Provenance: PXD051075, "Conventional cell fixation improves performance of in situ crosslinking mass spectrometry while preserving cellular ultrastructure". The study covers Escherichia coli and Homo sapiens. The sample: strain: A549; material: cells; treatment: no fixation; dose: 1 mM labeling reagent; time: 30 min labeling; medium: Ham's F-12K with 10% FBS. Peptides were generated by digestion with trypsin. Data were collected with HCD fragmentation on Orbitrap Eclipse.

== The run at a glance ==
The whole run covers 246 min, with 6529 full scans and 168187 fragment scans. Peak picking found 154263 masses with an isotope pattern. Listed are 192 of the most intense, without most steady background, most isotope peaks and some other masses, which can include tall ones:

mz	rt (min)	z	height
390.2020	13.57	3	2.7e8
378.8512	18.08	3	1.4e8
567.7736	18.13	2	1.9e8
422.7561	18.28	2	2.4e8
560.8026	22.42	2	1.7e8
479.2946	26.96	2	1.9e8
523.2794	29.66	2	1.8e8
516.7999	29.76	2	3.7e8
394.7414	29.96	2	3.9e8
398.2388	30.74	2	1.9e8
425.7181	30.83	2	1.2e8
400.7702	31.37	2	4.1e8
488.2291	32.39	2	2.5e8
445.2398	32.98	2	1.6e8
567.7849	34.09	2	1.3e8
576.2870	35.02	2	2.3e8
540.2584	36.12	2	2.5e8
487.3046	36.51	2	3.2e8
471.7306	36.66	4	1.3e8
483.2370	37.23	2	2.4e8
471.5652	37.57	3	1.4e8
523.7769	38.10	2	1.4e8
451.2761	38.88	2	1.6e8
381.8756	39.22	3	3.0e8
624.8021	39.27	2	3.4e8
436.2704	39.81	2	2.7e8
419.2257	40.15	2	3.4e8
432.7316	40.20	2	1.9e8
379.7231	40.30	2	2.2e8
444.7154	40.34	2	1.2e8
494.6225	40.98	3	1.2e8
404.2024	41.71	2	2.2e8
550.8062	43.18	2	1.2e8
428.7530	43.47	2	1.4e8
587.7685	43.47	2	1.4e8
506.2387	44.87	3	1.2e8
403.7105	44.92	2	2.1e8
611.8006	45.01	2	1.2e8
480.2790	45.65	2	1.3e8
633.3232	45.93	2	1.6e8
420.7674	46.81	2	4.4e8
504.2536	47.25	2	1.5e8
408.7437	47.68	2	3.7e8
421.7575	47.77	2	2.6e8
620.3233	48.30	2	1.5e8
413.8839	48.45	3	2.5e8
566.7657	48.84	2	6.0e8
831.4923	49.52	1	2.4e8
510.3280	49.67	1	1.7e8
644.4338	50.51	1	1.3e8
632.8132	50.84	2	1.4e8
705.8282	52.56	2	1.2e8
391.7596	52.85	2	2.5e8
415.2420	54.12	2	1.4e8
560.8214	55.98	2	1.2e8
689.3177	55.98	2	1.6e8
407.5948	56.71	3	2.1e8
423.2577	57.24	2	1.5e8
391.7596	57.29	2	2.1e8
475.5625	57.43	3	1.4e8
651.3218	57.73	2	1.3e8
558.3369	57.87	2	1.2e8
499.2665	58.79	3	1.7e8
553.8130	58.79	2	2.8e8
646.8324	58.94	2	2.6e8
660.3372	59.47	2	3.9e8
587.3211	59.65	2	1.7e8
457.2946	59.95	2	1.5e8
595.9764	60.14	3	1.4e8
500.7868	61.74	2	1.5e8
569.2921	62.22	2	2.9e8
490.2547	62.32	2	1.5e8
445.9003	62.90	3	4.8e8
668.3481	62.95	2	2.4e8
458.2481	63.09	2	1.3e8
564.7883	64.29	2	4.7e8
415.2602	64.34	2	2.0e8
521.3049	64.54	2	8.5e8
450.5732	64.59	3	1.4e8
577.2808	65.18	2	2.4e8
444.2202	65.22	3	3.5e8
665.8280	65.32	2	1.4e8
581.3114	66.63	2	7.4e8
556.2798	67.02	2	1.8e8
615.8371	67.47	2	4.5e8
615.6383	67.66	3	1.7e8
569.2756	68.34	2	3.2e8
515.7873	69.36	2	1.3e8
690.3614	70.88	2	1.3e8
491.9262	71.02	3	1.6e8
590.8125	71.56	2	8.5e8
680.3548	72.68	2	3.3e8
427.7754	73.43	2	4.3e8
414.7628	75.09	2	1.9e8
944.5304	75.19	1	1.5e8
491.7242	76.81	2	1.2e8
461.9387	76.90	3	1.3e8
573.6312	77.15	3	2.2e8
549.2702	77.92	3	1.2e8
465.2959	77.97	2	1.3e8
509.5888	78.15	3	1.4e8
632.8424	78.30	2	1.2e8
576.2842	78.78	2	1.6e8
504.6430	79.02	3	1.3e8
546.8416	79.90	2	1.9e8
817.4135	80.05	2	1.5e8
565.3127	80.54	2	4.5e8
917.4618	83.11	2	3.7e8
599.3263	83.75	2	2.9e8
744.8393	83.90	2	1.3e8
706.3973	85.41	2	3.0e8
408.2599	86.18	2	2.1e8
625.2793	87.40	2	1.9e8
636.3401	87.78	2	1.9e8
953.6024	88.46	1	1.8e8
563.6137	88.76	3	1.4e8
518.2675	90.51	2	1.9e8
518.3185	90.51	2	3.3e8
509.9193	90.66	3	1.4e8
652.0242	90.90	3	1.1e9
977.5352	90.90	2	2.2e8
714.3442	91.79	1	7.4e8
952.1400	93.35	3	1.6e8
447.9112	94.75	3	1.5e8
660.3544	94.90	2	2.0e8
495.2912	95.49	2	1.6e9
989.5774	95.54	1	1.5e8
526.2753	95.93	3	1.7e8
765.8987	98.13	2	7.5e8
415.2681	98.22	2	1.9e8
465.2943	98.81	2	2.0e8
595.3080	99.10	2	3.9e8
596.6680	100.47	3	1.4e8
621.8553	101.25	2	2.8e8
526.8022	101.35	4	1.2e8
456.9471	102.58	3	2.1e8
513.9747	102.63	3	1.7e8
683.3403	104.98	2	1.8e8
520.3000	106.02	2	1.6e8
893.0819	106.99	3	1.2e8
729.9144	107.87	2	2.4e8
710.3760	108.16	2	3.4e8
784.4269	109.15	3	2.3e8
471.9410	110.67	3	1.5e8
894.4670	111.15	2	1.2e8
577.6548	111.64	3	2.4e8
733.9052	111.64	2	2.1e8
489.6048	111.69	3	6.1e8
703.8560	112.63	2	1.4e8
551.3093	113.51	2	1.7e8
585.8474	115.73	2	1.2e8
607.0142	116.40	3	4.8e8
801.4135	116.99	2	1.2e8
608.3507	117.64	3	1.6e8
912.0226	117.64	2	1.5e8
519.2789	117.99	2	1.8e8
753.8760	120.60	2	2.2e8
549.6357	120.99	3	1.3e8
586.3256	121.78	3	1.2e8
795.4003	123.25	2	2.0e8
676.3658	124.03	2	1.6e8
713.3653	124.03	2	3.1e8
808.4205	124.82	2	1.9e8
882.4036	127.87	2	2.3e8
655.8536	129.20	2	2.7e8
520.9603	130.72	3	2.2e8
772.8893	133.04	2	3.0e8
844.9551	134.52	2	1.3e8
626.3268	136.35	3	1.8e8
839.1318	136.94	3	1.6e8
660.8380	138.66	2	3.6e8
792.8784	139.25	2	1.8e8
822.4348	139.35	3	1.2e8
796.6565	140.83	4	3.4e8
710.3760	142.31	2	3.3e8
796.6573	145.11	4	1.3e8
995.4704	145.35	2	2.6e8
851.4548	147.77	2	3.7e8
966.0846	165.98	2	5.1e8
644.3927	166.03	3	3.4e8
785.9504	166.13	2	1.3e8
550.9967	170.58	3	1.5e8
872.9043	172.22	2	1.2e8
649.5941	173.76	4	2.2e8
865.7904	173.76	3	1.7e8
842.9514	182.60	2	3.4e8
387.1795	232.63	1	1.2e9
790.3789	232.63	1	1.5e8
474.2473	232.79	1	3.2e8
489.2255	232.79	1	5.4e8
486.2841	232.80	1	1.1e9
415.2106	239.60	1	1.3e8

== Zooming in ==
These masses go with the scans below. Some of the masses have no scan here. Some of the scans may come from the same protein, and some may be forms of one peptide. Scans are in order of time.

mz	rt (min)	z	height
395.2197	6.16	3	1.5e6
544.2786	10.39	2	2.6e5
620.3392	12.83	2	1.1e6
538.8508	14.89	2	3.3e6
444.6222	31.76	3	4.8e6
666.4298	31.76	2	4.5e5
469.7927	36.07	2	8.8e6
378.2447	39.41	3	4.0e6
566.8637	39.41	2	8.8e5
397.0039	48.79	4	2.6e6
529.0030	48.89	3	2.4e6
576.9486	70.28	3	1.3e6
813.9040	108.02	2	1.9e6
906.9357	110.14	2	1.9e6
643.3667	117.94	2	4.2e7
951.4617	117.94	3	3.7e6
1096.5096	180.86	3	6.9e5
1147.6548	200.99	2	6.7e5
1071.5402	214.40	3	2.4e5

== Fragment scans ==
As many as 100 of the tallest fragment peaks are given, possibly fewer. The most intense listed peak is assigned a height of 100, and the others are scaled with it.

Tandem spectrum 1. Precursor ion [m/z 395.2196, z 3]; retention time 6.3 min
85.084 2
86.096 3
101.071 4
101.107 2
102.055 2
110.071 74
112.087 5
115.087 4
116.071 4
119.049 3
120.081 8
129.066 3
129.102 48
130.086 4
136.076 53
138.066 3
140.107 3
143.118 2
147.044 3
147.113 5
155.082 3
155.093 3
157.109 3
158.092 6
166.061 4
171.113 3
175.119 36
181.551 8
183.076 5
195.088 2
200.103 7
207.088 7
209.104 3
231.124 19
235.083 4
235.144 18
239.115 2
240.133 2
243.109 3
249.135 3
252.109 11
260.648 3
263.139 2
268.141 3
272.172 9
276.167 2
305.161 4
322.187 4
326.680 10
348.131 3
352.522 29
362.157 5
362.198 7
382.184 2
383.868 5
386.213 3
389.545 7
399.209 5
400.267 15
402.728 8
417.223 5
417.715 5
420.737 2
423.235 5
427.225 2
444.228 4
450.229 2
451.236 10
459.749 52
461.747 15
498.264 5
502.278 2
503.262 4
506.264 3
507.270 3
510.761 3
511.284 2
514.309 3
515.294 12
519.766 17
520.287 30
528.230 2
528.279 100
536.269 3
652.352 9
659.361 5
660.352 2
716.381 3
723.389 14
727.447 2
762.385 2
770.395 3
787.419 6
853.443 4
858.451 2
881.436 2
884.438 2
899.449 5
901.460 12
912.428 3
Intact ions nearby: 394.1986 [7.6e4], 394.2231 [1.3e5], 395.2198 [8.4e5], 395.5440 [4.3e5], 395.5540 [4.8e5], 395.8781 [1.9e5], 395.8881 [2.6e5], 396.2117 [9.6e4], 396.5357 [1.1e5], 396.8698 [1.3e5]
Potential peptides:
1) KHNQRPTFR - 0.99
Source protein: Filamin-A (FLNA, P21333)
Marked peaks: 175.119 [y(1)+] | 322.187 [y(2)+] | 423.235 [y(3)+] | 520.287 [y(4)+] | 260.648 [y(4)++] | 402.728 [y(6)++] | 459.749 [y(7)++] | 528.279 [y(8)++] | 352.522 [y(8)+++] | 157.109 [y(1)-H2O+] | 158.092 [y(1)-NH3+] | 305.161 [y(2)-NH3+] | 502.278 [y(4)-H2O+] | 503.262 [y(4)-NH3+] | 659.361 [y(5)-NH3+] | 787.419 [y(6)-NH3+] | 901.460 [y(7)-NH3+] | 451.236 [y(7)-NH3++] | 519.766 [y(8)-NH3++] | 249.135 [b(2)-NH3+] | 362.198 [b(3)-H2O+] | 101.107 [a(1)+] | 389.545 [prec-NH3+++] | 243.109 [internal NQ] | 252.109 [internal HN] | 399.209 [internal NQR] | 536.269 [internal HNQR] | 101.071 [imm. Q] | 110.071 [imm. H] | 112.087 [imm. R-NH3] | 120.081 [imm. F]
Probably mixed in: YVAQAHDKPR, 3+, precursor 395.54. Ions: 263.139 [b(2)+] | 272.172 [y(2)+] | 400.267 [y(3)+] | 515.294 [y(4)+] | 652.352 [y(5)+] | 723.389 [y(6)+]

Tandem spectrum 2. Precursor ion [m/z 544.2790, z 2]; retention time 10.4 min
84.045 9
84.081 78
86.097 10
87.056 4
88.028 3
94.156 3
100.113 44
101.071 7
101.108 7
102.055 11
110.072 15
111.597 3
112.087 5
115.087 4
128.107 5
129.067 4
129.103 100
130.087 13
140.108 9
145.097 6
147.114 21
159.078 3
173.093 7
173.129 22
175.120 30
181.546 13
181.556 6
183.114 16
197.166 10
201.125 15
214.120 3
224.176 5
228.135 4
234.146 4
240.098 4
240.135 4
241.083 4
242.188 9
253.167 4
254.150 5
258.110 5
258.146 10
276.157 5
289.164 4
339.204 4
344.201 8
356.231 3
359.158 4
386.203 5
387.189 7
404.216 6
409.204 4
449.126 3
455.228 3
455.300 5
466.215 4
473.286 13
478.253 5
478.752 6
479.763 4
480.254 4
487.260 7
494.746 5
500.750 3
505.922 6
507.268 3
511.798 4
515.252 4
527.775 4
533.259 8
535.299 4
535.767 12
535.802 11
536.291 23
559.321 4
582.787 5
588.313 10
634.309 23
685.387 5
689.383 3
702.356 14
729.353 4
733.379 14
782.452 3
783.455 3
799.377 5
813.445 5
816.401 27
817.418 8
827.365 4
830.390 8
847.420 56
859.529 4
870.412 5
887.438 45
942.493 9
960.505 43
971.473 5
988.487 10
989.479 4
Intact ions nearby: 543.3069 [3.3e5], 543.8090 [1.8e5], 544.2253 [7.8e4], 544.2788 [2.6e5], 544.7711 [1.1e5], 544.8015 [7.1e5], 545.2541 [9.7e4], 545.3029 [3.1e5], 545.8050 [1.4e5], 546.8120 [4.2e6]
Potential peptides:
1) VTANNDK(+56.03)NR - 0.90
Source protein: Filamin-A (FLNA, P21333)
Marked peaks: 175.120 [y(1)+] | 289.164 [y(2)+] | 473.286 [y(3)+] | 588.313 [y(4)+] | 702.356 [y(5)+] | 816.401 [y(6)+] | 887.438 [y(7)+] | 988.487 [y(8)+] | 494.746 [y(8)++] | 201.125 [b(2)+] | 386.203 [b(4)+] | 799.377 [y(6)-NH3+] | 870.412 [y(7)-NH3+] | 183.114 [b(2)-H2O+] | 254.150 [b(3)-H2O+] | 173.129 [a(2)+] | 535.767 [prec-NH3++] | 87.056 [imm. N] | 112.087 [imm. R-NH3]

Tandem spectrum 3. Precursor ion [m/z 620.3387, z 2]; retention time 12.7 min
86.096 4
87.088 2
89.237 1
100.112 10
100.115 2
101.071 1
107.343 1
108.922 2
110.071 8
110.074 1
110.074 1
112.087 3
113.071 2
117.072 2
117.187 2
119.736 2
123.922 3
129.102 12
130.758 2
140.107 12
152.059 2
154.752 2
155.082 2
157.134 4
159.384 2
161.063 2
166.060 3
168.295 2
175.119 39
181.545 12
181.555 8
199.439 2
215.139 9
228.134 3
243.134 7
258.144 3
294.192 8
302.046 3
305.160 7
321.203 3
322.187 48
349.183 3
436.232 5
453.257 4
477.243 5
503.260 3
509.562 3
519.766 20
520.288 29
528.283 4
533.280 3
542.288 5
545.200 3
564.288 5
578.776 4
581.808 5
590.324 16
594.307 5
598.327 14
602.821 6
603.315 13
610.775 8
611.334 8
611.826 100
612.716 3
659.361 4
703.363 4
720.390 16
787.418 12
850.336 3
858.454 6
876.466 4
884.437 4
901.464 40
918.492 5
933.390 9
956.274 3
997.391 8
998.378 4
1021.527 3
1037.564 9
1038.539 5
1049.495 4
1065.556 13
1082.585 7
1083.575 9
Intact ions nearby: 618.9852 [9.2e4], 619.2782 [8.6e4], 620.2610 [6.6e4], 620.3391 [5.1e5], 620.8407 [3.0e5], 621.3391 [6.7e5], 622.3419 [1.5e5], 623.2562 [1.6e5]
Against scan 1, the neutral mass is about 56.03 Da heavier. Shared peaks include scan 1's y(1)+, y(4)+ and y(8)++.
Potential peptides:
1) K(+56.03)HNQRPTFR - 0.65
2) (+56.03)-KHNQRPTFR - 0.25
These differ only in where the modification sits.
Source protein: Filamin-A (FLNA, P21333)
Marked peaks for the first candidate: 175.119 [y(1)+] | 520.288 [y(4)+] | 528.283 [y(8)++] | 322.187 [b(2)+] | 436.232 [b(3)+] | 564.288 [b(4)+] | 720.390 [b(5)+] | 918.492 [b(7)+] | 1065.556 [b(8)+] | 533.280 [b(8)++] | 503.260 [y(4)-NH3+] | 659.361 [y(5)-NH3+] | 787.418 [y(6)-NH3+] | 519.766 [y(8)-NH3++] | 305.160 [b(2)-NH3+] | 703.363 [b(5)-NH3+] | 901.464 [b(7)-NH3+] | 157.134 [a(1)+] | 294.192 [a(2)+] | 1037.564 [a(8)+] | 611.334 [prec-H2O++] | 611.826 [prec-NH3++] | 101.071 [imm. Q] | 110.071 [imm. H] | 112.087 [imm. R-NH3]

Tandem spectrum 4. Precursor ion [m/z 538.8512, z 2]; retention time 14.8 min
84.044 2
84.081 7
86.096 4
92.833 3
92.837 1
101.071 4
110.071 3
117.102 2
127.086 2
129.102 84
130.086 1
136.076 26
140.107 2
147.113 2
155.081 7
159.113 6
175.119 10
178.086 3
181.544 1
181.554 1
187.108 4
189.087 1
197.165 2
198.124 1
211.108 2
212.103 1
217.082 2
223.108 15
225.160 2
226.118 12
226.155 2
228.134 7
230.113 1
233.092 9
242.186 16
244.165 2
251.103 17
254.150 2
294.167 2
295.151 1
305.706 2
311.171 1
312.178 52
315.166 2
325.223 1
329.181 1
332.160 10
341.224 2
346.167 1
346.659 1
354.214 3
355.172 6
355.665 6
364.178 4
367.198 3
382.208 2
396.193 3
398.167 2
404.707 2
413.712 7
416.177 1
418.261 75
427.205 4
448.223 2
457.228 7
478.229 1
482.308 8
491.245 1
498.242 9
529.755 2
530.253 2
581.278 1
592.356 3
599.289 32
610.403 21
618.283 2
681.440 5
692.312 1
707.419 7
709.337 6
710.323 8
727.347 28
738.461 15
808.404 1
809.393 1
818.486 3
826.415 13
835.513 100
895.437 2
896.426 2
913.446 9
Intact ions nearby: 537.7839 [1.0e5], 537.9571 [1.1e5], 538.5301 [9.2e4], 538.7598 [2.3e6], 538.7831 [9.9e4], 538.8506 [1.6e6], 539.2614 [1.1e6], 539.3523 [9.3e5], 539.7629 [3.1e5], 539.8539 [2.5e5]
Potential peptides:
1) LKPGAPLRPK - 0.99
Source protein: Filamin-A (FLNA, P21333)
Marked peaks: 147.113 [y(1)+] | 244.165 [y(2)+] | 610.403 [y(5)+] | 305.706 [y(5)++] | 681.440 [y(6)+] | 341.224 [y(6)++] | 738.461 [y(7)+] | 835.513 [y(8)+] | 418.261 [y(8)++] | 482.308 [y(9)++] | 242.186 [b(2)+] | 129.102 [y(1)-H2O+] | 130.086 [y(1)-NH3+] | 226.155 [y(2)-H2O+] | 818.486 [y(8)-NH3+] | 225.160 [b(2)-NH3+] | 226.118 [internal PGA] | 354.214 [internal KPGA] | 592.356 [internal PGAPLR] | 84.081 [imm. K-NH3] | 86.096 [imm. L/I]
Probably mixed in: YSVQTADHR, 2+, precursor 538.76. Ions: 175.119 [y(1)+] | 251.103 [b(2)+] | 312.178 [y(2)+] | 427.205 [y(3)+] | 478.229 [b(4)+] | 498.242 [y(4)+] | 599.289 [y(5)+] | 727.347 [y(6)+] | 826.415 [y(7)+] | 913.446 [y(8)+]

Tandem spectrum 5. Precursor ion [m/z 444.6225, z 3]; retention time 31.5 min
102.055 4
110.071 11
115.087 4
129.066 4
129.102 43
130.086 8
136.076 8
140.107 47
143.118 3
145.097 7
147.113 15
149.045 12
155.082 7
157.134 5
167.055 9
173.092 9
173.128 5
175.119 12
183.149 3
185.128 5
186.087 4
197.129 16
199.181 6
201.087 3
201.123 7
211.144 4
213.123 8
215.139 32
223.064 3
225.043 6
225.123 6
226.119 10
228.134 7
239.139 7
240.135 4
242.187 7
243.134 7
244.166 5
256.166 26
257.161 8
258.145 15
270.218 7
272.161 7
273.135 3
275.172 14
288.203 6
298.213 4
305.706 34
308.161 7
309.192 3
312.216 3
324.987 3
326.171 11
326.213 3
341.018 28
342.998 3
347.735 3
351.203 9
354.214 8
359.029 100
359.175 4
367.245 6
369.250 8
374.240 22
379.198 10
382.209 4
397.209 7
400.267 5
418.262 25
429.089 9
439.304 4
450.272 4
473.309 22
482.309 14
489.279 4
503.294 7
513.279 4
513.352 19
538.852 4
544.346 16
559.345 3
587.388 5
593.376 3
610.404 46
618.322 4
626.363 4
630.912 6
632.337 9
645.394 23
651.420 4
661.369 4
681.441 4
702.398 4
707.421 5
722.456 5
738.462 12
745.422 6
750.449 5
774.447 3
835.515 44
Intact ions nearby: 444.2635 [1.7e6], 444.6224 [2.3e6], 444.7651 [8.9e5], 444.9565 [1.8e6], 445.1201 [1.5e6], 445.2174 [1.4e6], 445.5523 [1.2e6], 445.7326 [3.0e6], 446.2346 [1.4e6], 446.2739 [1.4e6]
Compared with scan 4, the neutral mass is about 255.16 Da heavier. Shared peaks include scan 4's y(2)+, y(5)+, y(5)++, y(6)+, y(7)+, y(8)+, y(8)++ and y(9)++.
Potential peptides:
1) AK(+56.03)LKPGAPLRPK - 0.90
Source protein: Filamin-A (FLNA, P21333)
Marked peaks: 147.113 [y(1)+] | 244.166 [y(2)+] | 400.267 [y(3)+] | 513.352 [y(4)+] | 610.404 [y(5)+] | 305.706 [y(5)++] | 681.441 [y(6)+] | 738.462 [y(7)+] | 835.515 [y(8)+] | 418.262 [y(8)++] | 482.309 [y(9)++] | 538.852 [y(10)++] | 630.912 [y(11)++] | 256.166 [b(2)+] | 369.250 [b(3)+] | 185.128 [b(3)++] | 651.420 [b(6)+] | 326.213 [b(6)++] | 722.456 [b(7)+] | 593.376 [b(11)++] | 129.102 [y(1)-H2O+] | 130.086 [y(1)-NH3+] | 239.139 [b(2)-NH3+] | 226.119 [internal PGA] | 354.214 [internal KPGA] | 367.245 [internal PLR]

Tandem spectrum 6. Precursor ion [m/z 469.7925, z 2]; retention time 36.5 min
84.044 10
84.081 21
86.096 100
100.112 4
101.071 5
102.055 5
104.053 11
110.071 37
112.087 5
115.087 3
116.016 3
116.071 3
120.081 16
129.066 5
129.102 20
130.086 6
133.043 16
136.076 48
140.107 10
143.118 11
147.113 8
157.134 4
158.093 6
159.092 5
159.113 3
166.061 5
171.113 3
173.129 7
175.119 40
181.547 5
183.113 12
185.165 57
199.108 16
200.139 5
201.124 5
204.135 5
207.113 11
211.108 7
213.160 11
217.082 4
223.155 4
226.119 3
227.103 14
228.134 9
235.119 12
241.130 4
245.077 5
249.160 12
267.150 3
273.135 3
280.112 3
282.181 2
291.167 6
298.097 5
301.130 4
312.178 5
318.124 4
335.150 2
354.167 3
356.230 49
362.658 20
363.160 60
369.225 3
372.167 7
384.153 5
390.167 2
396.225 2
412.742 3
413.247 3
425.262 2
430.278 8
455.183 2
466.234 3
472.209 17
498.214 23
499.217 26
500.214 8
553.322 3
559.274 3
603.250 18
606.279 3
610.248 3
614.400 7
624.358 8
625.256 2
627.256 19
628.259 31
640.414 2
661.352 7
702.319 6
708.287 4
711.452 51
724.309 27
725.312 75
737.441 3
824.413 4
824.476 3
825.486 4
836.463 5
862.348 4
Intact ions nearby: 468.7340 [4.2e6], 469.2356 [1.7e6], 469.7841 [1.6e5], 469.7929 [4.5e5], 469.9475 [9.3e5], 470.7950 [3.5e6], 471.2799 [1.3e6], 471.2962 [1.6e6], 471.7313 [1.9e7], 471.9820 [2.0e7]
Potential peptides:
1) LNPK(+56.03)K(+56.03)AR - 0.90
Source protein: Filamin-A (FLNA, P21333) (or a close relative)
Marked peaks: 175.119 [y(1)+] | 430.278 [y(3)+] | 614.400 [y(4)+] | 711.452 [y(5)+] | 356.230 [y(5)++] | 413.247 [y(6)++] | 228.134 [b(2)+] | 158.093 [y(1)-NH3+] | 211.108 [b(2)-NH3+] | 200.139 [a(2)+] | 396.225 [internal NPK(+56.03)] | 86.096 [imm. L/I] | 112.087 [imm. R-NH3]

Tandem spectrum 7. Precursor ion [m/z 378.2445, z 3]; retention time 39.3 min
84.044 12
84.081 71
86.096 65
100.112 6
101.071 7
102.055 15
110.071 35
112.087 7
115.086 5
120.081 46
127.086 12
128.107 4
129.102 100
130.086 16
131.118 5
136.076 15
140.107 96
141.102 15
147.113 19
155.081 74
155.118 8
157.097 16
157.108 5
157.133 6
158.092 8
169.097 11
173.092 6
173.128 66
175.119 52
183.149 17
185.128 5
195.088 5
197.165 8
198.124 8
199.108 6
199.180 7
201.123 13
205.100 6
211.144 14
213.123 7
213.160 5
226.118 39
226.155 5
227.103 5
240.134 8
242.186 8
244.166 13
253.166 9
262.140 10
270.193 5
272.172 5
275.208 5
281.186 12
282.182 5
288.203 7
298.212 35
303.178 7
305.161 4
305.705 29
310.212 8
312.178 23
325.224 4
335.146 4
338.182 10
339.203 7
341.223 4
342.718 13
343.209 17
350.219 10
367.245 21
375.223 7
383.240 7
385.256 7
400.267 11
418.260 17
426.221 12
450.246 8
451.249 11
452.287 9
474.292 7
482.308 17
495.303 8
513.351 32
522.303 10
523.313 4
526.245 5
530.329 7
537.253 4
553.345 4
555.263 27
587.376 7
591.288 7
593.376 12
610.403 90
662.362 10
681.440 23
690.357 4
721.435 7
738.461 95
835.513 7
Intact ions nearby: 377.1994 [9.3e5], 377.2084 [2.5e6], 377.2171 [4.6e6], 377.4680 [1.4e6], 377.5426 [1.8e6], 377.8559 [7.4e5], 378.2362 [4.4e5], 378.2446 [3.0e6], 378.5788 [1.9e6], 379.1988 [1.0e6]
Relative to scan 4, this peptide measures about 56.02 Da heavier. The peaks in common include that scan's y(2)+, y(5)+, y(5)++, y(6)+, y(6)++, y(7)+, y(8)+ and y(8)++. Moved by the same mass: that scan's b(2)+ to 298.212.
Potential peptides:
1) LK(+56.03)PGAPLRPK - 0.90
Source protein: Filamin-A (FLNA, P21333)
Marked peaks: 147.113 [y(1)+] | 244.166 [y(2)+] | 400.267 [y(3)+] | 513.351 [y(4)+] | 610.403 [y(5)+] | 305.705 [y(5)++] | 681.440 [y(6)+] | 341.223 [y(6)++] | 738.461 [y(7)+] | 835.513 [y(8)+] | 418.260 [y(8)++] | 298.212 [b(2)+] | 452.287 [b(4)+] | 129.102 [y(1)-H2O+] | 130.086 [y(1)-NH3+] | 226.155 [y(2)-H2O+] | 383.240 [y(3)-NH3+] | 593.376 [y(5)-NH3+] | 721.435 [y(7)-NH3+] | 281.186 [b(2)-NH3+] | 226.118 [internal PGA] | 282.182 [internal APL] | 339.203 [internal K(+56.03)PG] | 367.245 [internal PLR] | 84.081 [imm. K-NH3] | 86.096 [imm. L/I] | 112.087 [imm. R-NH3]

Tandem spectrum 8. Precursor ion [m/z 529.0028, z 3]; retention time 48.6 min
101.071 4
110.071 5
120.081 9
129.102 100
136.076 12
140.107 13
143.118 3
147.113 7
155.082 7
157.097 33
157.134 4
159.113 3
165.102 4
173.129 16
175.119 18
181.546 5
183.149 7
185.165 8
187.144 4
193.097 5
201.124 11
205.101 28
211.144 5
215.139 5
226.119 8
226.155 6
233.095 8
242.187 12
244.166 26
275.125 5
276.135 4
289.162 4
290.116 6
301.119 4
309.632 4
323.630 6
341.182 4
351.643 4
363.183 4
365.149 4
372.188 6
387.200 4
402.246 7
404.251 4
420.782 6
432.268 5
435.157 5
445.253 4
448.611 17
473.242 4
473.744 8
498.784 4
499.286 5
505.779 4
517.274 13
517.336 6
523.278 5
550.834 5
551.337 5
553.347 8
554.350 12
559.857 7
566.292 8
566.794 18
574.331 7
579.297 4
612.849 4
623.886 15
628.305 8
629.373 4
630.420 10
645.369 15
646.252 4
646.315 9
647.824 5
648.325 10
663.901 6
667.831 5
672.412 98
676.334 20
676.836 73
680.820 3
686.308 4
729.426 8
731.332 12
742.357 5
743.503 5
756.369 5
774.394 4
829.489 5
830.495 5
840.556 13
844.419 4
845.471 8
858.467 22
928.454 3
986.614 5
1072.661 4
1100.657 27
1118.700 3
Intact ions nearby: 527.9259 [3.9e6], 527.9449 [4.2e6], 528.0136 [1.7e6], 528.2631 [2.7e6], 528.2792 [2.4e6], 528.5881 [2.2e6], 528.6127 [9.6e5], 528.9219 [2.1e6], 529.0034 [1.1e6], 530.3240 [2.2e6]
Potential peptides:
1) LKPGAPLRPK(+56.03)LNPK - 0.35
2) something unlisted - 0.65
Source protein: Filamin-A (FLNA, P21333), if the peptide is right
Marked peaks: 147.113 [y(1)+] | 244.166 [y(2)+] | 1118.700 [y(9)+] | 559.857 [y(9)++] | 623.886 [y(11)++] | 672.412 [y(12)++] | 448.611 [y(12)+++] | 242.187 [b(2)+] | 129.102 [y(1)-H2O+] | 226.155 [y(2)-H2O+] | 341.182 [y(3)-NH3+] | 663.901 [y(12)-NH3++]

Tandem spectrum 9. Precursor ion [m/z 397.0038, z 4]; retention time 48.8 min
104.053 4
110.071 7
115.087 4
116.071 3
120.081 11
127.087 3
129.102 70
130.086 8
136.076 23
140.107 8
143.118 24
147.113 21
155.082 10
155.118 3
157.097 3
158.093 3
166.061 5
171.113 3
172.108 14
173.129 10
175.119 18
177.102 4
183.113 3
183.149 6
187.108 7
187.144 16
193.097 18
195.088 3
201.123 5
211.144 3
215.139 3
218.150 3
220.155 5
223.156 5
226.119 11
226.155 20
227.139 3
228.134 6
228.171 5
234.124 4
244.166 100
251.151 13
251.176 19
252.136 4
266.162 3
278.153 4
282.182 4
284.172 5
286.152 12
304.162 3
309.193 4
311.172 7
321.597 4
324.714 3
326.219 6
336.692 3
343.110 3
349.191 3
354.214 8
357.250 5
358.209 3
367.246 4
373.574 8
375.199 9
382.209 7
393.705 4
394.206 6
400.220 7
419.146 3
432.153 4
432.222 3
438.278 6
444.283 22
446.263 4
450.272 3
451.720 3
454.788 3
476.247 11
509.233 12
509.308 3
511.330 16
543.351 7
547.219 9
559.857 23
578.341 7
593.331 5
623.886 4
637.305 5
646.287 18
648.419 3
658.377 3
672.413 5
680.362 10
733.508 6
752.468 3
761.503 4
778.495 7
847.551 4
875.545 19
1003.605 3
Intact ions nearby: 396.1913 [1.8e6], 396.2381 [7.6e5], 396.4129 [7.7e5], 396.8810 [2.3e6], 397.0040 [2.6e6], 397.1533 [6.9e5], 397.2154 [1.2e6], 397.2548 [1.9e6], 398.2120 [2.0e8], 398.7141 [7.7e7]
Compared with scan 4, this peptide measures about 508.30 Da heavier. The peaks in common include that scan's y(1)+ and y(2)+. Shifted by that mass, divided by the ion's charge: that scan's y(5)++ to 559.857 (y(9)++ here), y(8)++ to 672.413 (y(12)++ here).
Potential peptides:
1) LKPGAPLRPK(+56.03)LNPK - 0.70
2) something unlisted - 0.30
Source protein: Filamin-A (FLNA, P21333), if the peptide is right
Marked peaks: 147.113 [y(1)+] | 244.166 [y(2)+] | 358.209 [y(3)+] | 752.468 [y(6)+] | 454.788 [y(7)++] | 511.330 [y(8)++] | 559.857 [y(9)++] | 373.574 [y(9)+++] | 623.886 [y(11)++] | 672.413 [y(12)++] | 129.102 [y(1)-H2O+] | 130.086 [y(1)-NH3+] | 226.155 [y(2)-H2O+] | 227.139 [y(2)-NH3+] | 450.272 [b(5)-NH3+] | 226.119 [internal PGA] | 282.182 [internal APL] | 354.214 [internal KPGA] | 367.246 [internal PLR] | 509.308 [internal PK(+56.03)LN] | 648.419 [internal PLRPK(+56.03)] | 761.503 [internal PLRPK(+56.03)L]

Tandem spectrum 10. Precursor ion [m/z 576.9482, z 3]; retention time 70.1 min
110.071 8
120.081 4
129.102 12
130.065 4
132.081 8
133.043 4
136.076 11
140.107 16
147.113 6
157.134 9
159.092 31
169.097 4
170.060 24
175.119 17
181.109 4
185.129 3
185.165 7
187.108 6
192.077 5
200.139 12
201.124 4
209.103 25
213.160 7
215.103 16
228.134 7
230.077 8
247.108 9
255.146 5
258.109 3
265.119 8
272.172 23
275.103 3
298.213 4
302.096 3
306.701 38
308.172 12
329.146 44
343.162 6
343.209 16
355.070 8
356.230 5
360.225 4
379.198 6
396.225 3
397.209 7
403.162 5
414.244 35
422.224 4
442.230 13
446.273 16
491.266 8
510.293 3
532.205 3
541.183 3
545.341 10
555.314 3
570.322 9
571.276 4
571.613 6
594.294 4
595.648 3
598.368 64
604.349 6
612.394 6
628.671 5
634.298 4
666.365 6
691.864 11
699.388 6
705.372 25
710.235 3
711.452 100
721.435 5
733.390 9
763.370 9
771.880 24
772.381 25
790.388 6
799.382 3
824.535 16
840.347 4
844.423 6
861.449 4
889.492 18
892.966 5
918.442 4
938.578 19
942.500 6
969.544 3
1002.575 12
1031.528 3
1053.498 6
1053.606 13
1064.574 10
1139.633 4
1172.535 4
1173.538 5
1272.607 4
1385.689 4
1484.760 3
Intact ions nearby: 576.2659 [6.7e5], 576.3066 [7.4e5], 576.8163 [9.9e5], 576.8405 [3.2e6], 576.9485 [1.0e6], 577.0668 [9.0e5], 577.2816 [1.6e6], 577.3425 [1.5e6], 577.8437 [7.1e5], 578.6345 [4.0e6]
Potential peptides:
1) WC(+57.02)NEHLK(+56.03)C(+57.02)VSK(+56.03)R - 0.90
Source protein: Filamin-A (FLNA, P21333)
Marked peaks: 175.119 [y(1)+] | 446.273 [y(3)+] | 545.341 [y(4)+] | 705.372 [y(5)+] | 889.492 [y(6)+] | 1002.575 [y(7)+] | 1139.633 [y(8)+] | 570.322 [y(8)++] | 691.864 [y(10)++] | 771.880 [y(11)++] | 840.347 [b(6)+] | 763.370 [y(11)-NH3++] | 710.235 [b(5)-NH3+] | 571.276 [prec-NH3+++] | 110.071 [imm. H] | 133.043 [imm. C(cam)] | 159.092 [imm. W] | 571.613 [prec-NH3+++ M+1] | 772.381 [y(11)++ M+1]

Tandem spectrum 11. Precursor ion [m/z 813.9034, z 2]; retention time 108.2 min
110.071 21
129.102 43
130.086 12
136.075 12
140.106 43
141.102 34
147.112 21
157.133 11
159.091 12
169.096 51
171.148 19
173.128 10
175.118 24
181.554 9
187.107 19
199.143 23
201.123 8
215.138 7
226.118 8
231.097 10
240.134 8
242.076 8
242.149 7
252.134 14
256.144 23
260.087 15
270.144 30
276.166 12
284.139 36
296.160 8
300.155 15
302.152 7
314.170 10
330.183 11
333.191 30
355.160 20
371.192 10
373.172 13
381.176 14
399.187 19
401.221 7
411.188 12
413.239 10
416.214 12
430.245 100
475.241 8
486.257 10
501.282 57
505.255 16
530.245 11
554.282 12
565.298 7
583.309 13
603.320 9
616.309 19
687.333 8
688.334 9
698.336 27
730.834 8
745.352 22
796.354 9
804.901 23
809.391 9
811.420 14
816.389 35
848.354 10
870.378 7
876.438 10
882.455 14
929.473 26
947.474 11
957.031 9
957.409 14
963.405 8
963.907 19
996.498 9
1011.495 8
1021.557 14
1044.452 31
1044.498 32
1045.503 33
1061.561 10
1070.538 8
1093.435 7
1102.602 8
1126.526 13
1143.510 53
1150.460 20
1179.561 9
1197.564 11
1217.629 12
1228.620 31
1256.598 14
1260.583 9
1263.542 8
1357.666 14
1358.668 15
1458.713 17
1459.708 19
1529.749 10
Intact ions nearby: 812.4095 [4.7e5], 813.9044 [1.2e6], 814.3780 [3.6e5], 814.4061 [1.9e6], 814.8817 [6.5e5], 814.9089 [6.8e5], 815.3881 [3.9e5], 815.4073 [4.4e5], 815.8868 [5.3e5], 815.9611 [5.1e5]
Potential peptides:
1) PATEK(+56.03)DLAEDAPWK - 0.90
Source protein: Filamin-A (FLNA, P21333)
Marked peaks: 147.112 [y(1)+] | 333.191 [y(2)+] | 430.245 [y(3)+] | 501.282 [y(4)+] | 616.309 [y(5)+] | 745.352 [y(6)+] | 816.389 [y(7)+] | 929.473 [y(8)+] | 1044.498 [y(9)+] | 1228.620 [y(10)+] | 1357.666 [y(11)+] | 1458.713 [y(12)+] | 1529.749 [y(13)+] | 169.096 [b(2)+] | 270.144 [b(3)+] | 399.187 [b(4)+] | 583.309 [b(5)+] | 698.336 [b(6)+] | 811.420 [b(7)+] | 882.455 [b(8)+] | 1011.495 [b(9)+] | 1126.526 [b(10)+] | 1197.564 [b(11)+] | 129.102 [y(1)-H2O+] | 130.086 [y(1)-NH3+] | 252.134 [b(3)-H2O+] | 381.176 [b(4)-H2O+] | 565.298 [b(5)-H2O+] | 1179.561 [b(11)-H2O+] | 141.102 [a(2)+] | 242.149 [a(3)+] | 371.192 [a(4)+] | 804.901 [prec-H2O++] | 231.097 [internal TE] | 256.144 [internal PW-CO] | 284.139 [internal PW] | 296.160 [internal EK(+56.03)-H2O] | 300.155 [internal K(+56.03)D] | 314.170 [internal EK(+56.03)] | 413.239 [internal K(+56.03)DL] | 486.257 [internal ATEK(+56.03)] | 530.245 [internal TEK(+56.03)D] | 159.091 [imm. W] | 1045.503 [y(9)+ M+1] | 1358.668 [y(11)+ M+1] | 1459.708 [y(12)+ M+1]

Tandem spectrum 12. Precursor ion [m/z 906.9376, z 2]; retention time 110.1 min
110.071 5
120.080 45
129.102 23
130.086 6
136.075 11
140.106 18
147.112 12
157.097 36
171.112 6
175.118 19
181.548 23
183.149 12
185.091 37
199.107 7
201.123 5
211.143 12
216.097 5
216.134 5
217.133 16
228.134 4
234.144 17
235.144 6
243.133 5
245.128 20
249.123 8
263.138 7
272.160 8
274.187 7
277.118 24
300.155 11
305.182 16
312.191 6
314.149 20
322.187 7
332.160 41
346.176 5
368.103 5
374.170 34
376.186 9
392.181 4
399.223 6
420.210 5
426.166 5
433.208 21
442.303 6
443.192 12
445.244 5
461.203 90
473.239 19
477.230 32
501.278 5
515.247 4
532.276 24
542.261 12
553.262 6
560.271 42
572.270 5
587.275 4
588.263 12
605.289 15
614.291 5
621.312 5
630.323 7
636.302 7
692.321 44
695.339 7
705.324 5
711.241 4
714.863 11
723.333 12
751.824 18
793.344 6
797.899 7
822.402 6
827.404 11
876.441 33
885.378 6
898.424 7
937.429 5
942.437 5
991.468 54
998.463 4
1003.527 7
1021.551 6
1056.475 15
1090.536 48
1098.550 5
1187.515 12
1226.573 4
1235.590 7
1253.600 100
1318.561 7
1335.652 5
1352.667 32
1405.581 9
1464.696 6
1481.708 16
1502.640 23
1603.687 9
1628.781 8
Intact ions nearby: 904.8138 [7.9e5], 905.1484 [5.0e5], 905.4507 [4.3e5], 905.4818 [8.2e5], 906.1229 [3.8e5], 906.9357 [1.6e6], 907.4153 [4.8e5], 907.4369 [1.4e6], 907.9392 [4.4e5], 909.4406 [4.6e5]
Potential peptides:
1) SPFEVYVDK(+56.03)SQGDASK - 0.90
Source protein: Filamin-A (FLNA, P21333)
Marked peaks: 147.112 [y(1)+] | 234.144 [y(2)+] | 305.182 [y(3)+] | 420.210 [y(4)+] | 477.230 [y(5)+] | 605.289 [y(6)+] | 692.321 [y(7)+] | 876.441 [y(8)+] | 991.468 [y(9)+] | 1090.536 [y(10)+] | 1253.600 [y(11)+] | 1352.667 [y(12)+] | 1481.708 [y(13)+] | 1628.781 [y(14)+] | 185.091 [b(2)+] | 332.160 [b(3)+] | 461.203 [b(4)+] | 560.271 [b(5)+] | 723.333 [b(6)+] | 822.402 [b(7)+] | 937.429 [b(8)+] | 129.102 [y(1)-H2O+] | 130.086 [y(1)-NH3+] | 216.134 [y(2)-H2O+] | 587.275 [y(6)-H2O+] | 588.263 [y(6)-NH3+] | 1235.590 [y(11)-H2O+] | 1335.652 [y(12)-NH3+] | 1464.696 [y(13)-NH3+] | 314.149 [b(3)-H2O+] | 443.192 [b(4)-H2O+] | 542.261 [b(5)-H2O+] | 705.324 [b(6)-H2O+] | 157.097 [a(2)+] | 433.208 [a(4)+] | 532.276 [a(5)+] | 695.339 [a(6)+] | 898.424 [prec-NH3++] | 216.097 [internal SQ] | 217.133 [internal PF-CO] | 235.144 [internal VY-CO] | 245.128 [internal PF] | 249.123 [internal FE-CO] | 263.138 [internal VY] | 272.160 [internal K(+56.03)S] | 277.118 [internal FE] | 300.155 [internal DK(+56.03)] | 374.170 [internal PFE] | 376.186 [internal FEV] | 392.181 [internal EVY] | 399.223 [internal VDK(+56.03)] | 473.239 [internal PFEV] | 515.247 [internal DK(+56.03)SQ] | 636.302 [internal PFEVY] | 120.080 [imm. F] | 136.075 [imm. Y]

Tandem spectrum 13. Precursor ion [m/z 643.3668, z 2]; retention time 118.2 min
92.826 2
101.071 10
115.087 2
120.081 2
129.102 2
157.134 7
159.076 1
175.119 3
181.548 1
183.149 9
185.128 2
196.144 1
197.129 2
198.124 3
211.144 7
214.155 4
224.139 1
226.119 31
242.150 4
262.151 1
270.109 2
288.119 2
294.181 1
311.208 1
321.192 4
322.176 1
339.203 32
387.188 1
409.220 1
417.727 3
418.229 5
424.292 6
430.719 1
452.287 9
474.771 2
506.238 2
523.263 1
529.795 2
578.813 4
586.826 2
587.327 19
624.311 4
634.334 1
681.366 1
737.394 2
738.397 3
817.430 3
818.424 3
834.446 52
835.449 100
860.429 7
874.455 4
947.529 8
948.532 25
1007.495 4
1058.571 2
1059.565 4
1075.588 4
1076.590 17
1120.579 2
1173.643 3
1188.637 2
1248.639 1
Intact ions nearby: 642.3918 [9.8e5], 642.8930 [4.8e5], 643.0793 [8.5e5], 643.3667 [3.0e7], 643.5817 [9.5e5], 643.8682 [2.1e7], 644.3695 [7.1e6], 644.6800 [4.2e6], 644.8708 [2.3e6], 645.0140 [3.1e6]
Potential peptides:
1) LPQLPITNFSR - 0.99
Source protein: Filamin-A (FLNA, P21333)
Marked peaks: 175.119 [y(1)+] | 262.151 [y(2)+] | 409.220 [y(3)+] | 523.263 [y(4)+] | 624.311 [y(5)+] | 737.394 [y(6)+] | 834.446 [y(7)+] | 417.727 [y(7)++] | 947.529 [y(8)+] | 1075.588 [y(9)+] | 586.826 [y(10)++] | 211.144 [b(2)+] | 339.203 [b(3)+] | 452.287 [b(4)+] | 506.238 [y(4)-NH3+] | 1058.571 [y(9)-NH3+] | 321.192 [b(3)-H2O+] | 322.176 [b(3)-NH3+] | 183.149 [a(2)+] | 311.208 [a(3)+] | 424.292 [a(4)+] | 101.071 [imm. Q] | 120.081 [imm. F]

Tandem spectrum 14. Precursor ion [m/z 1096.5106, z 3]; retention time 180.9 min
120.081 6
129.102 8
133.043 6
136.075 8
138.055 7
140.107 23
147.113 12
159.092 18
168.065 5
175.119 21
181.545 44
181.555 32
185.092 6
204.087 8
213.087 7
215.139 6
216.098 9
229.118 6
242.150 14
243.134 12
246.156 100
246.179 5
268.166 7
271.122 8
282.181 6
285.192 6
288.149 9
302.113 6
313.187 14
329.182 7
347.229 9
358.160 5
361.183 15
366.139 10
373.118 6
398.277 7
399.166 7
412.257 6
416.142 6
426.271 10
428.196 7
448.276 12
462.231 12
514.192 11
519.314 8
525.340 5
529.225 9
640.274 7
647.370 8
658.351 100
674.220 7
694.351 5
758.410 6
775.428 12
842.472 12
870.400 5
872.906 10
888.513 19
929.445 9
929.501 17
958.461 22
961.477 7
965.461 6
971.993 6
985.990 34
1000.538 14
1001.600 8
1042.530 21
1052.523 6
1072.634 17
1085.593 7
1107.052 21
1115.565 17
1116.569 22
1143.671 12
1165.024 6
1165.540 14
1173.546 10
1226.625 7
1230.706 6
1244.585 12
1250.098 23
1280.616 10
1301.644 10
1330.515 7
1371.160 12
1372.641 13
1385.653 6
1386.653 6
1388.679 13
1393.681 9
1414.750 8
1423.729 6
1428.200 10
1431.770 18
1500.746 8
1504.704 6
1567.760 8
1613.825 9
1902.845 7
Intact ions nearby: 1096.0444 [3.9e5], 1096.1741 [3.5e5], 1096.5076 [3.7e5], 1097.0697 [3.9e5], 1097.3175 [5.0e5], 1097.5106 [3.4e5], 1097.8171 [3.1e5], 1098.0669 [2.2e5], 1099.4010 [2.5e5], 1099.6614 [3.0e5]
Potential peptides:
1) ALGALVDSC(+57.02)APGLC(+57.02)PDWDSWDASK(+58.01)PVTNAR - 0.35
2) something unlisted - 0.65
Source protein: Filamin-A (FLNA, P21333), if the peptide is right
Marked peaks: 175.119 [y(1)+] | 246.156 [y(2)+] | 1116.569 [y(10)+] | 1504.704 [y(13)+] | 1902.845 [y(16)+] | 1165.540 [y(20)++] | 242.150 [b(3)+] | 313.187 [b(4)+] | 426.271 [b(5)+] | 525.340 [b(6)+] | 958.461 [b(10)+] | 1385.653 [b(14)+] | 1372.641 [y(12)-NH3+] | 285.192 [a(4)+] | 398.277 [a(5)+] | 268.166 [internal PGL] | 373.118 [internal C(+57.02)PD] | 399.166 [internal PDW] | 428.196 [internal PGLC(+57.02)] | 514.192 [internal PDWD] | 640.274 [internal PGLC(+57.02)PD] | 133.043 [imm. C(cam)] | 159.092 [imm. W] | 1386.653 [b(14)+ M+1]

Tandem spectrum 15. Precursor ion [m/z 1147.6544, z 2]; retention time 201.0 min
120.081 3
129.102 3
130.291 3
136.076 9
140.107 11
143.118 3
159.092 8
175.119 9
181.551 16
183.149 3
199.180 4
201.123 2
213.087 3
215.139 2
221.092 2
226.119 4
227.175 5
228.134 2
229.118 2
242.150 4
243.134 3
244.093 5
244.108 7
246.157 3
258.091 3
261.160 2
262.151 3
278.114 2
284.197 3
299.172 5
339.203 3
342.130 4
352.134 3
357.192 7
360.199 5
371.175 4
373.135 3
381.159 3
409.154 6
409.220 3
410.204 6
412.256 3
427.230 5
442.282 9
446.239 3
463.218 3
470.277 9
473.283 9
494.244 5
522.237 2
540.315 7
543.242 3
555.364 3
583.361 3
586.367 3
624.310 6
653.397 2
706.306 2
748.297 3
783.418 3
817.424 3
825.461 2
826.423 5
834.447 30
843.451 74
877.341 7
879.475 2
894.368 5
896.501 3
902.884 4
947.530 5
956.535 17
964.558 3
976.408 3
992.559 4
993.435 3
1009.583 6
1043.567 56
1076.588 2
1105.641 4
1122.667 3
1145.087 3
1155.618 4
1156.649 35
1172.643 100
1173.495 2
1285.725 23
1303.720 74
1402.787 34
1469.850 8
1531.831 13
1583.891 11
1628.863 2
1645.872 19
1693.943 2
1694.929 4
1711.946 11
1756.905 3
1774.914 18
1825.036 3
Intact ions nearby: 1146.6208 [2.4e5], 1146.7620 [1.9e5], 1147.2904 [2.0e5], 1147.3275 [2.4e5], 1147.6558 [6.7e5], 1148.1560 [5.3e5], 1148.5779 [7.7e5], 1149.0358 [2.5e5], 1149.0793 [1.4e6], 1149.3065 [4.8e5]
Compared with scan 13, this peptide measures about 1008.58 Da heavier. The peaks in common include that scan's y(1)+, y(2)+, y(3)+, y(5)+, y(7)+ and y(8)+.
Potential peptides:
1) LLGWIQNK(+56.03)LPQLPITNFSR - 0.90
Source protein: Filamin-A (FLNA, P21333)
Marked peaks: 175.119 [y(1)+] | 262.151 [y(2)+] | 409.220 [y(3)+] | 624.310 [y(5)+] | 834.447 [y(7)+] | 947.530 [y(8)+] | 1172.643 [y(10)+] | 1285.725 [y(11)+] | 1469.850 [y(12)+] | 1583.891 [y(13)+] | 1711.946 [y(14)+] | 1825.036 [y(15)+] | 227.175 [b(2)+] | 284.197 [b(3)+] | 470.277 [b(4)+] | 583.361 [b(5)+] | 825.461 [b(7)+] | 1009.583 [b(8)+] | 1122.667 [b(9)+] | 817.424 [y(7)-NH3+] | 1155.618 [y(10)-NH3+] | 1693.943 [y(14)-H2O+] | 1694.929 [y(14)-NH3+] | 992.559 [b(8)-NH3+] | 1105.641 [b(9)-NH3+] | 199.180 [a(2)+] | 442.282 [a(4)+] | 555.364 [a(5)+] | 339.203 [internal LPQ] | 357.192 [internal LGW] | 412.256 [internal NK(+56.03)L] | 427.230 [internal QNK(+56.03)] | 540.315 [internal IQNK(+56.03)] | 120.081 [imm. F] | 159.092 [imm. W]

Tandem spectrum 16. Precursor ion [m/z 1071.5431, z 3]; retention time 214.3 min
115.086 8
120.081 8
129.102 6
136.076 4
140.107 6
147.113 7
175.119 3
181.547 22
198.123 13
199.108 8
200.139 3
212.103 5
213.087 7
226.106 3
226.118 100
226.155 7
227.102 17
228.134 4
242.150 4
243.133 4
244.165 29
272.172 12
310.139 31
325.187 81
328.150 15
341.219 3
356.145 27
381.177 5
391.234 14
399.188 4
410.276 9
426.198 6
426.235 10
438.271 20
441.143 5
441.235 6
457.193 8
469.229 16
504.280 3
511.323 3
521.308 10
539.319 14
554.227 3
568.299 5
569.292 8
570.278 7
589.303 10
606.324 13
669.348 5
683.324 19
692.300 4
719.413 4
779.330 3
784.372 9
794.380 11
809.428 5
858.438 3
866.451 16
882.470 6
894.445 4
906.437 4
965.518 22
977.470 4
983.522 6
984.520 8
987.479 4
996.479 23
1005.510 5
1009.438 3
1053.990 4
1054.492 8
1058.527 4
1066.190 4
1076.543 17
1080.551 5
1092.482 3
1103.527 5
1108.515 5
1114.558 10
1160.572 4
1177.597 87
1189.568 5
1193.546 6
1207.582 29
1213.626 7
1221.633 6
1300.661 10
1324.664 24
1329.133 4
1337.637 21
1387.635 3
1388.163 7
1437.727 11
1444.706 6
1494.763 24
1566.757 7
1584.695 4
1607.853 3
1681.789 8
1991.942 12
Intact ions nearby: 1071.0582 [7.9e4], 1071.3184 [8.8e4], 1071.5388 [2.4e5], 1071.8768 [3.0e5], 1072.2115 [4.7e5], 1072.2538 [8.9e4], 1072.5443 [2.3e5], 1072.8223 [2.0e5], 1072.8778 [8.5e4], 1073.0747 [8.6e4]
Potential peptides:
1) PQVITPEEIVDPNVDEHSVMTYLSQFPK - 0.90
Source protein: Filamin-A (FLNA, P21333)
Marked peaks: 147.113 [y(1)+] | 244.165 [y(2)+] | 391.234 [y(3)+] | 606.324 [y(5)+] | 719.413 [y(6)+] | 882.470 [y(7)+] | 983.522 [y(8)+] | 1114.558 [y(9)+] | 1213.626 [y(10)+] | 1300.661 [y(11)+] | 1437.727 [y(12)+] | 1566.757 [y(13)+] | 1681.789 [y(14)+] | 1991.942 [y(17)+] | 996.479 [y(17)++] | 1053.990 [y(18)++] | 1103.527 [y(19)++] | 1337.637 [y(23)++] | 1388.163 [y(24)++] | 1444.706 [y(25)++] | 226.118 [b(2)+] | 325.187 [b(3)+] | 438.271 [b(4)+] | 539.319 [b(5)+] | 1221.633 [b(11)+] | 129.102 [y(1)-H2O+] | 226.155 [y(2)-H2O+] | 589.303 [y(5)-NH3+] | 987.479 [y(17)-H2O++] | 1329.133 [y(23)-NH3++] | 521.308 [b(5)-H2O+] | 198.123 [a(2)+] | 410.276 [a(4)+] | 511.323 [a(5)+] | 199.108 [internal TP] | 200.139 [internal QV-CO] | 212.103 [internal PN] | 213.087 [internal DP] | 227.102 [internal PE] | 228.134 [internal QV] | 243.133 [internal EI] | 310.139 [internal TPE-H2O] | 328.150 [internal TPE] | 341.219 [internal QVI] | 356.145 [internal PEE] | 426.198 [internal VDPN] | 441.235 [internal ITPE] | 457.193 [internal TPEE] | 469.229 [internal PEEI] | 568.299 [internal PEEIV] | 683.324 [internal PEEIVD] | 692.300 [internal PNVDEH] | 120.081 [imm. F] | 136.076 [imm. Y] | 1054.492 [y(18)++ M+1]

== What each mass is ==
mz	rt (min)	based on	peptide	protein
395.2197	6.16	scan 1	KHNQRPTFR	FLNA
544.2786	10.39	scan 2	VTANNDK(+56.03)NR	FLNA
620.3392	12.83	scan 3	K(+56.03)HNQRPTFR (site uncertain)	FLNA
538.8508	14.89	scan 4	LKPGAPLRPK	FLNA
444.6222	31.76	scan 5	AK(+56.03)LKPGAPLRPK	FLNA
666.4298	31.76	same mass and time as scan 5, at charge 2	AK(+56.03)LKPGAPLRPK	FLNA
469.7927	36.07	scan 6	LNPK(+56.03)K(+56.03)AR	FLNA (or a close relative)
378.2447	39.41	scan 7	LK(+56.03)PGAPLRPK	FLNA
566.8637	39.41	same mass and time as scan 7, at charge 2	LK(+56.03)PGAPLRPK	FLNA
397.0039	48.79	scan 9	LKPGAPLRPK(+56.03)LNPK (uncertain)	FLNA, if the peptide is right
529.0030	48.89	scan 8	LKPGAPLRPK(+56.03)LNPK (only a guess)	FLNA, if the peptide is right
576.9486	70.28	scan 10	WC(+57.02)NEHLK(+56.03)C(+57.02)VSK(+56.03)R	FLNA
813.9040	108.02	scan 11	PATEK(+56.03)DLAEDAPWK	FLNA
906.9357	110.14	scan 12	SPFEVYVDK(+56.03)SQGDASK	FLNA
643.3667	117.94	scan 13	LPQLPITNFSR	FLNA
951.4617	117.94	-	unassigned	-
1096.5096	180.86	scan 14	ALGALVDSC(+57.02)APGLC(+57.02)PDWDSWDASK(+58.01)PVTNAR (only a guess)	FLNA, if the peptide is right
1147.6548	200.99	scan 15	LLGWIQNK(+56.03)LPQLPITNFSR	FLNA
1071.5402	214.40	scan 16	PQVITPEEIVDPNVDEHSVMTYLSQFPK	FLNA

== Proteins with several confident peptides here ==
- Scans 1, 2, 3, 4, 5, 6, 7, 10, 11, 12, 13, 15 and 16: 11 peptides of Filamin-A (FLNA, P21333). These scans cover residues 29-42, 52-63, 92-100, 172-190, 239-285, 332-340 and 368-383 of its 2647 residues. 1 of the peptides could also come from a close relative. Scans 8, 9 and 14 may belong here too.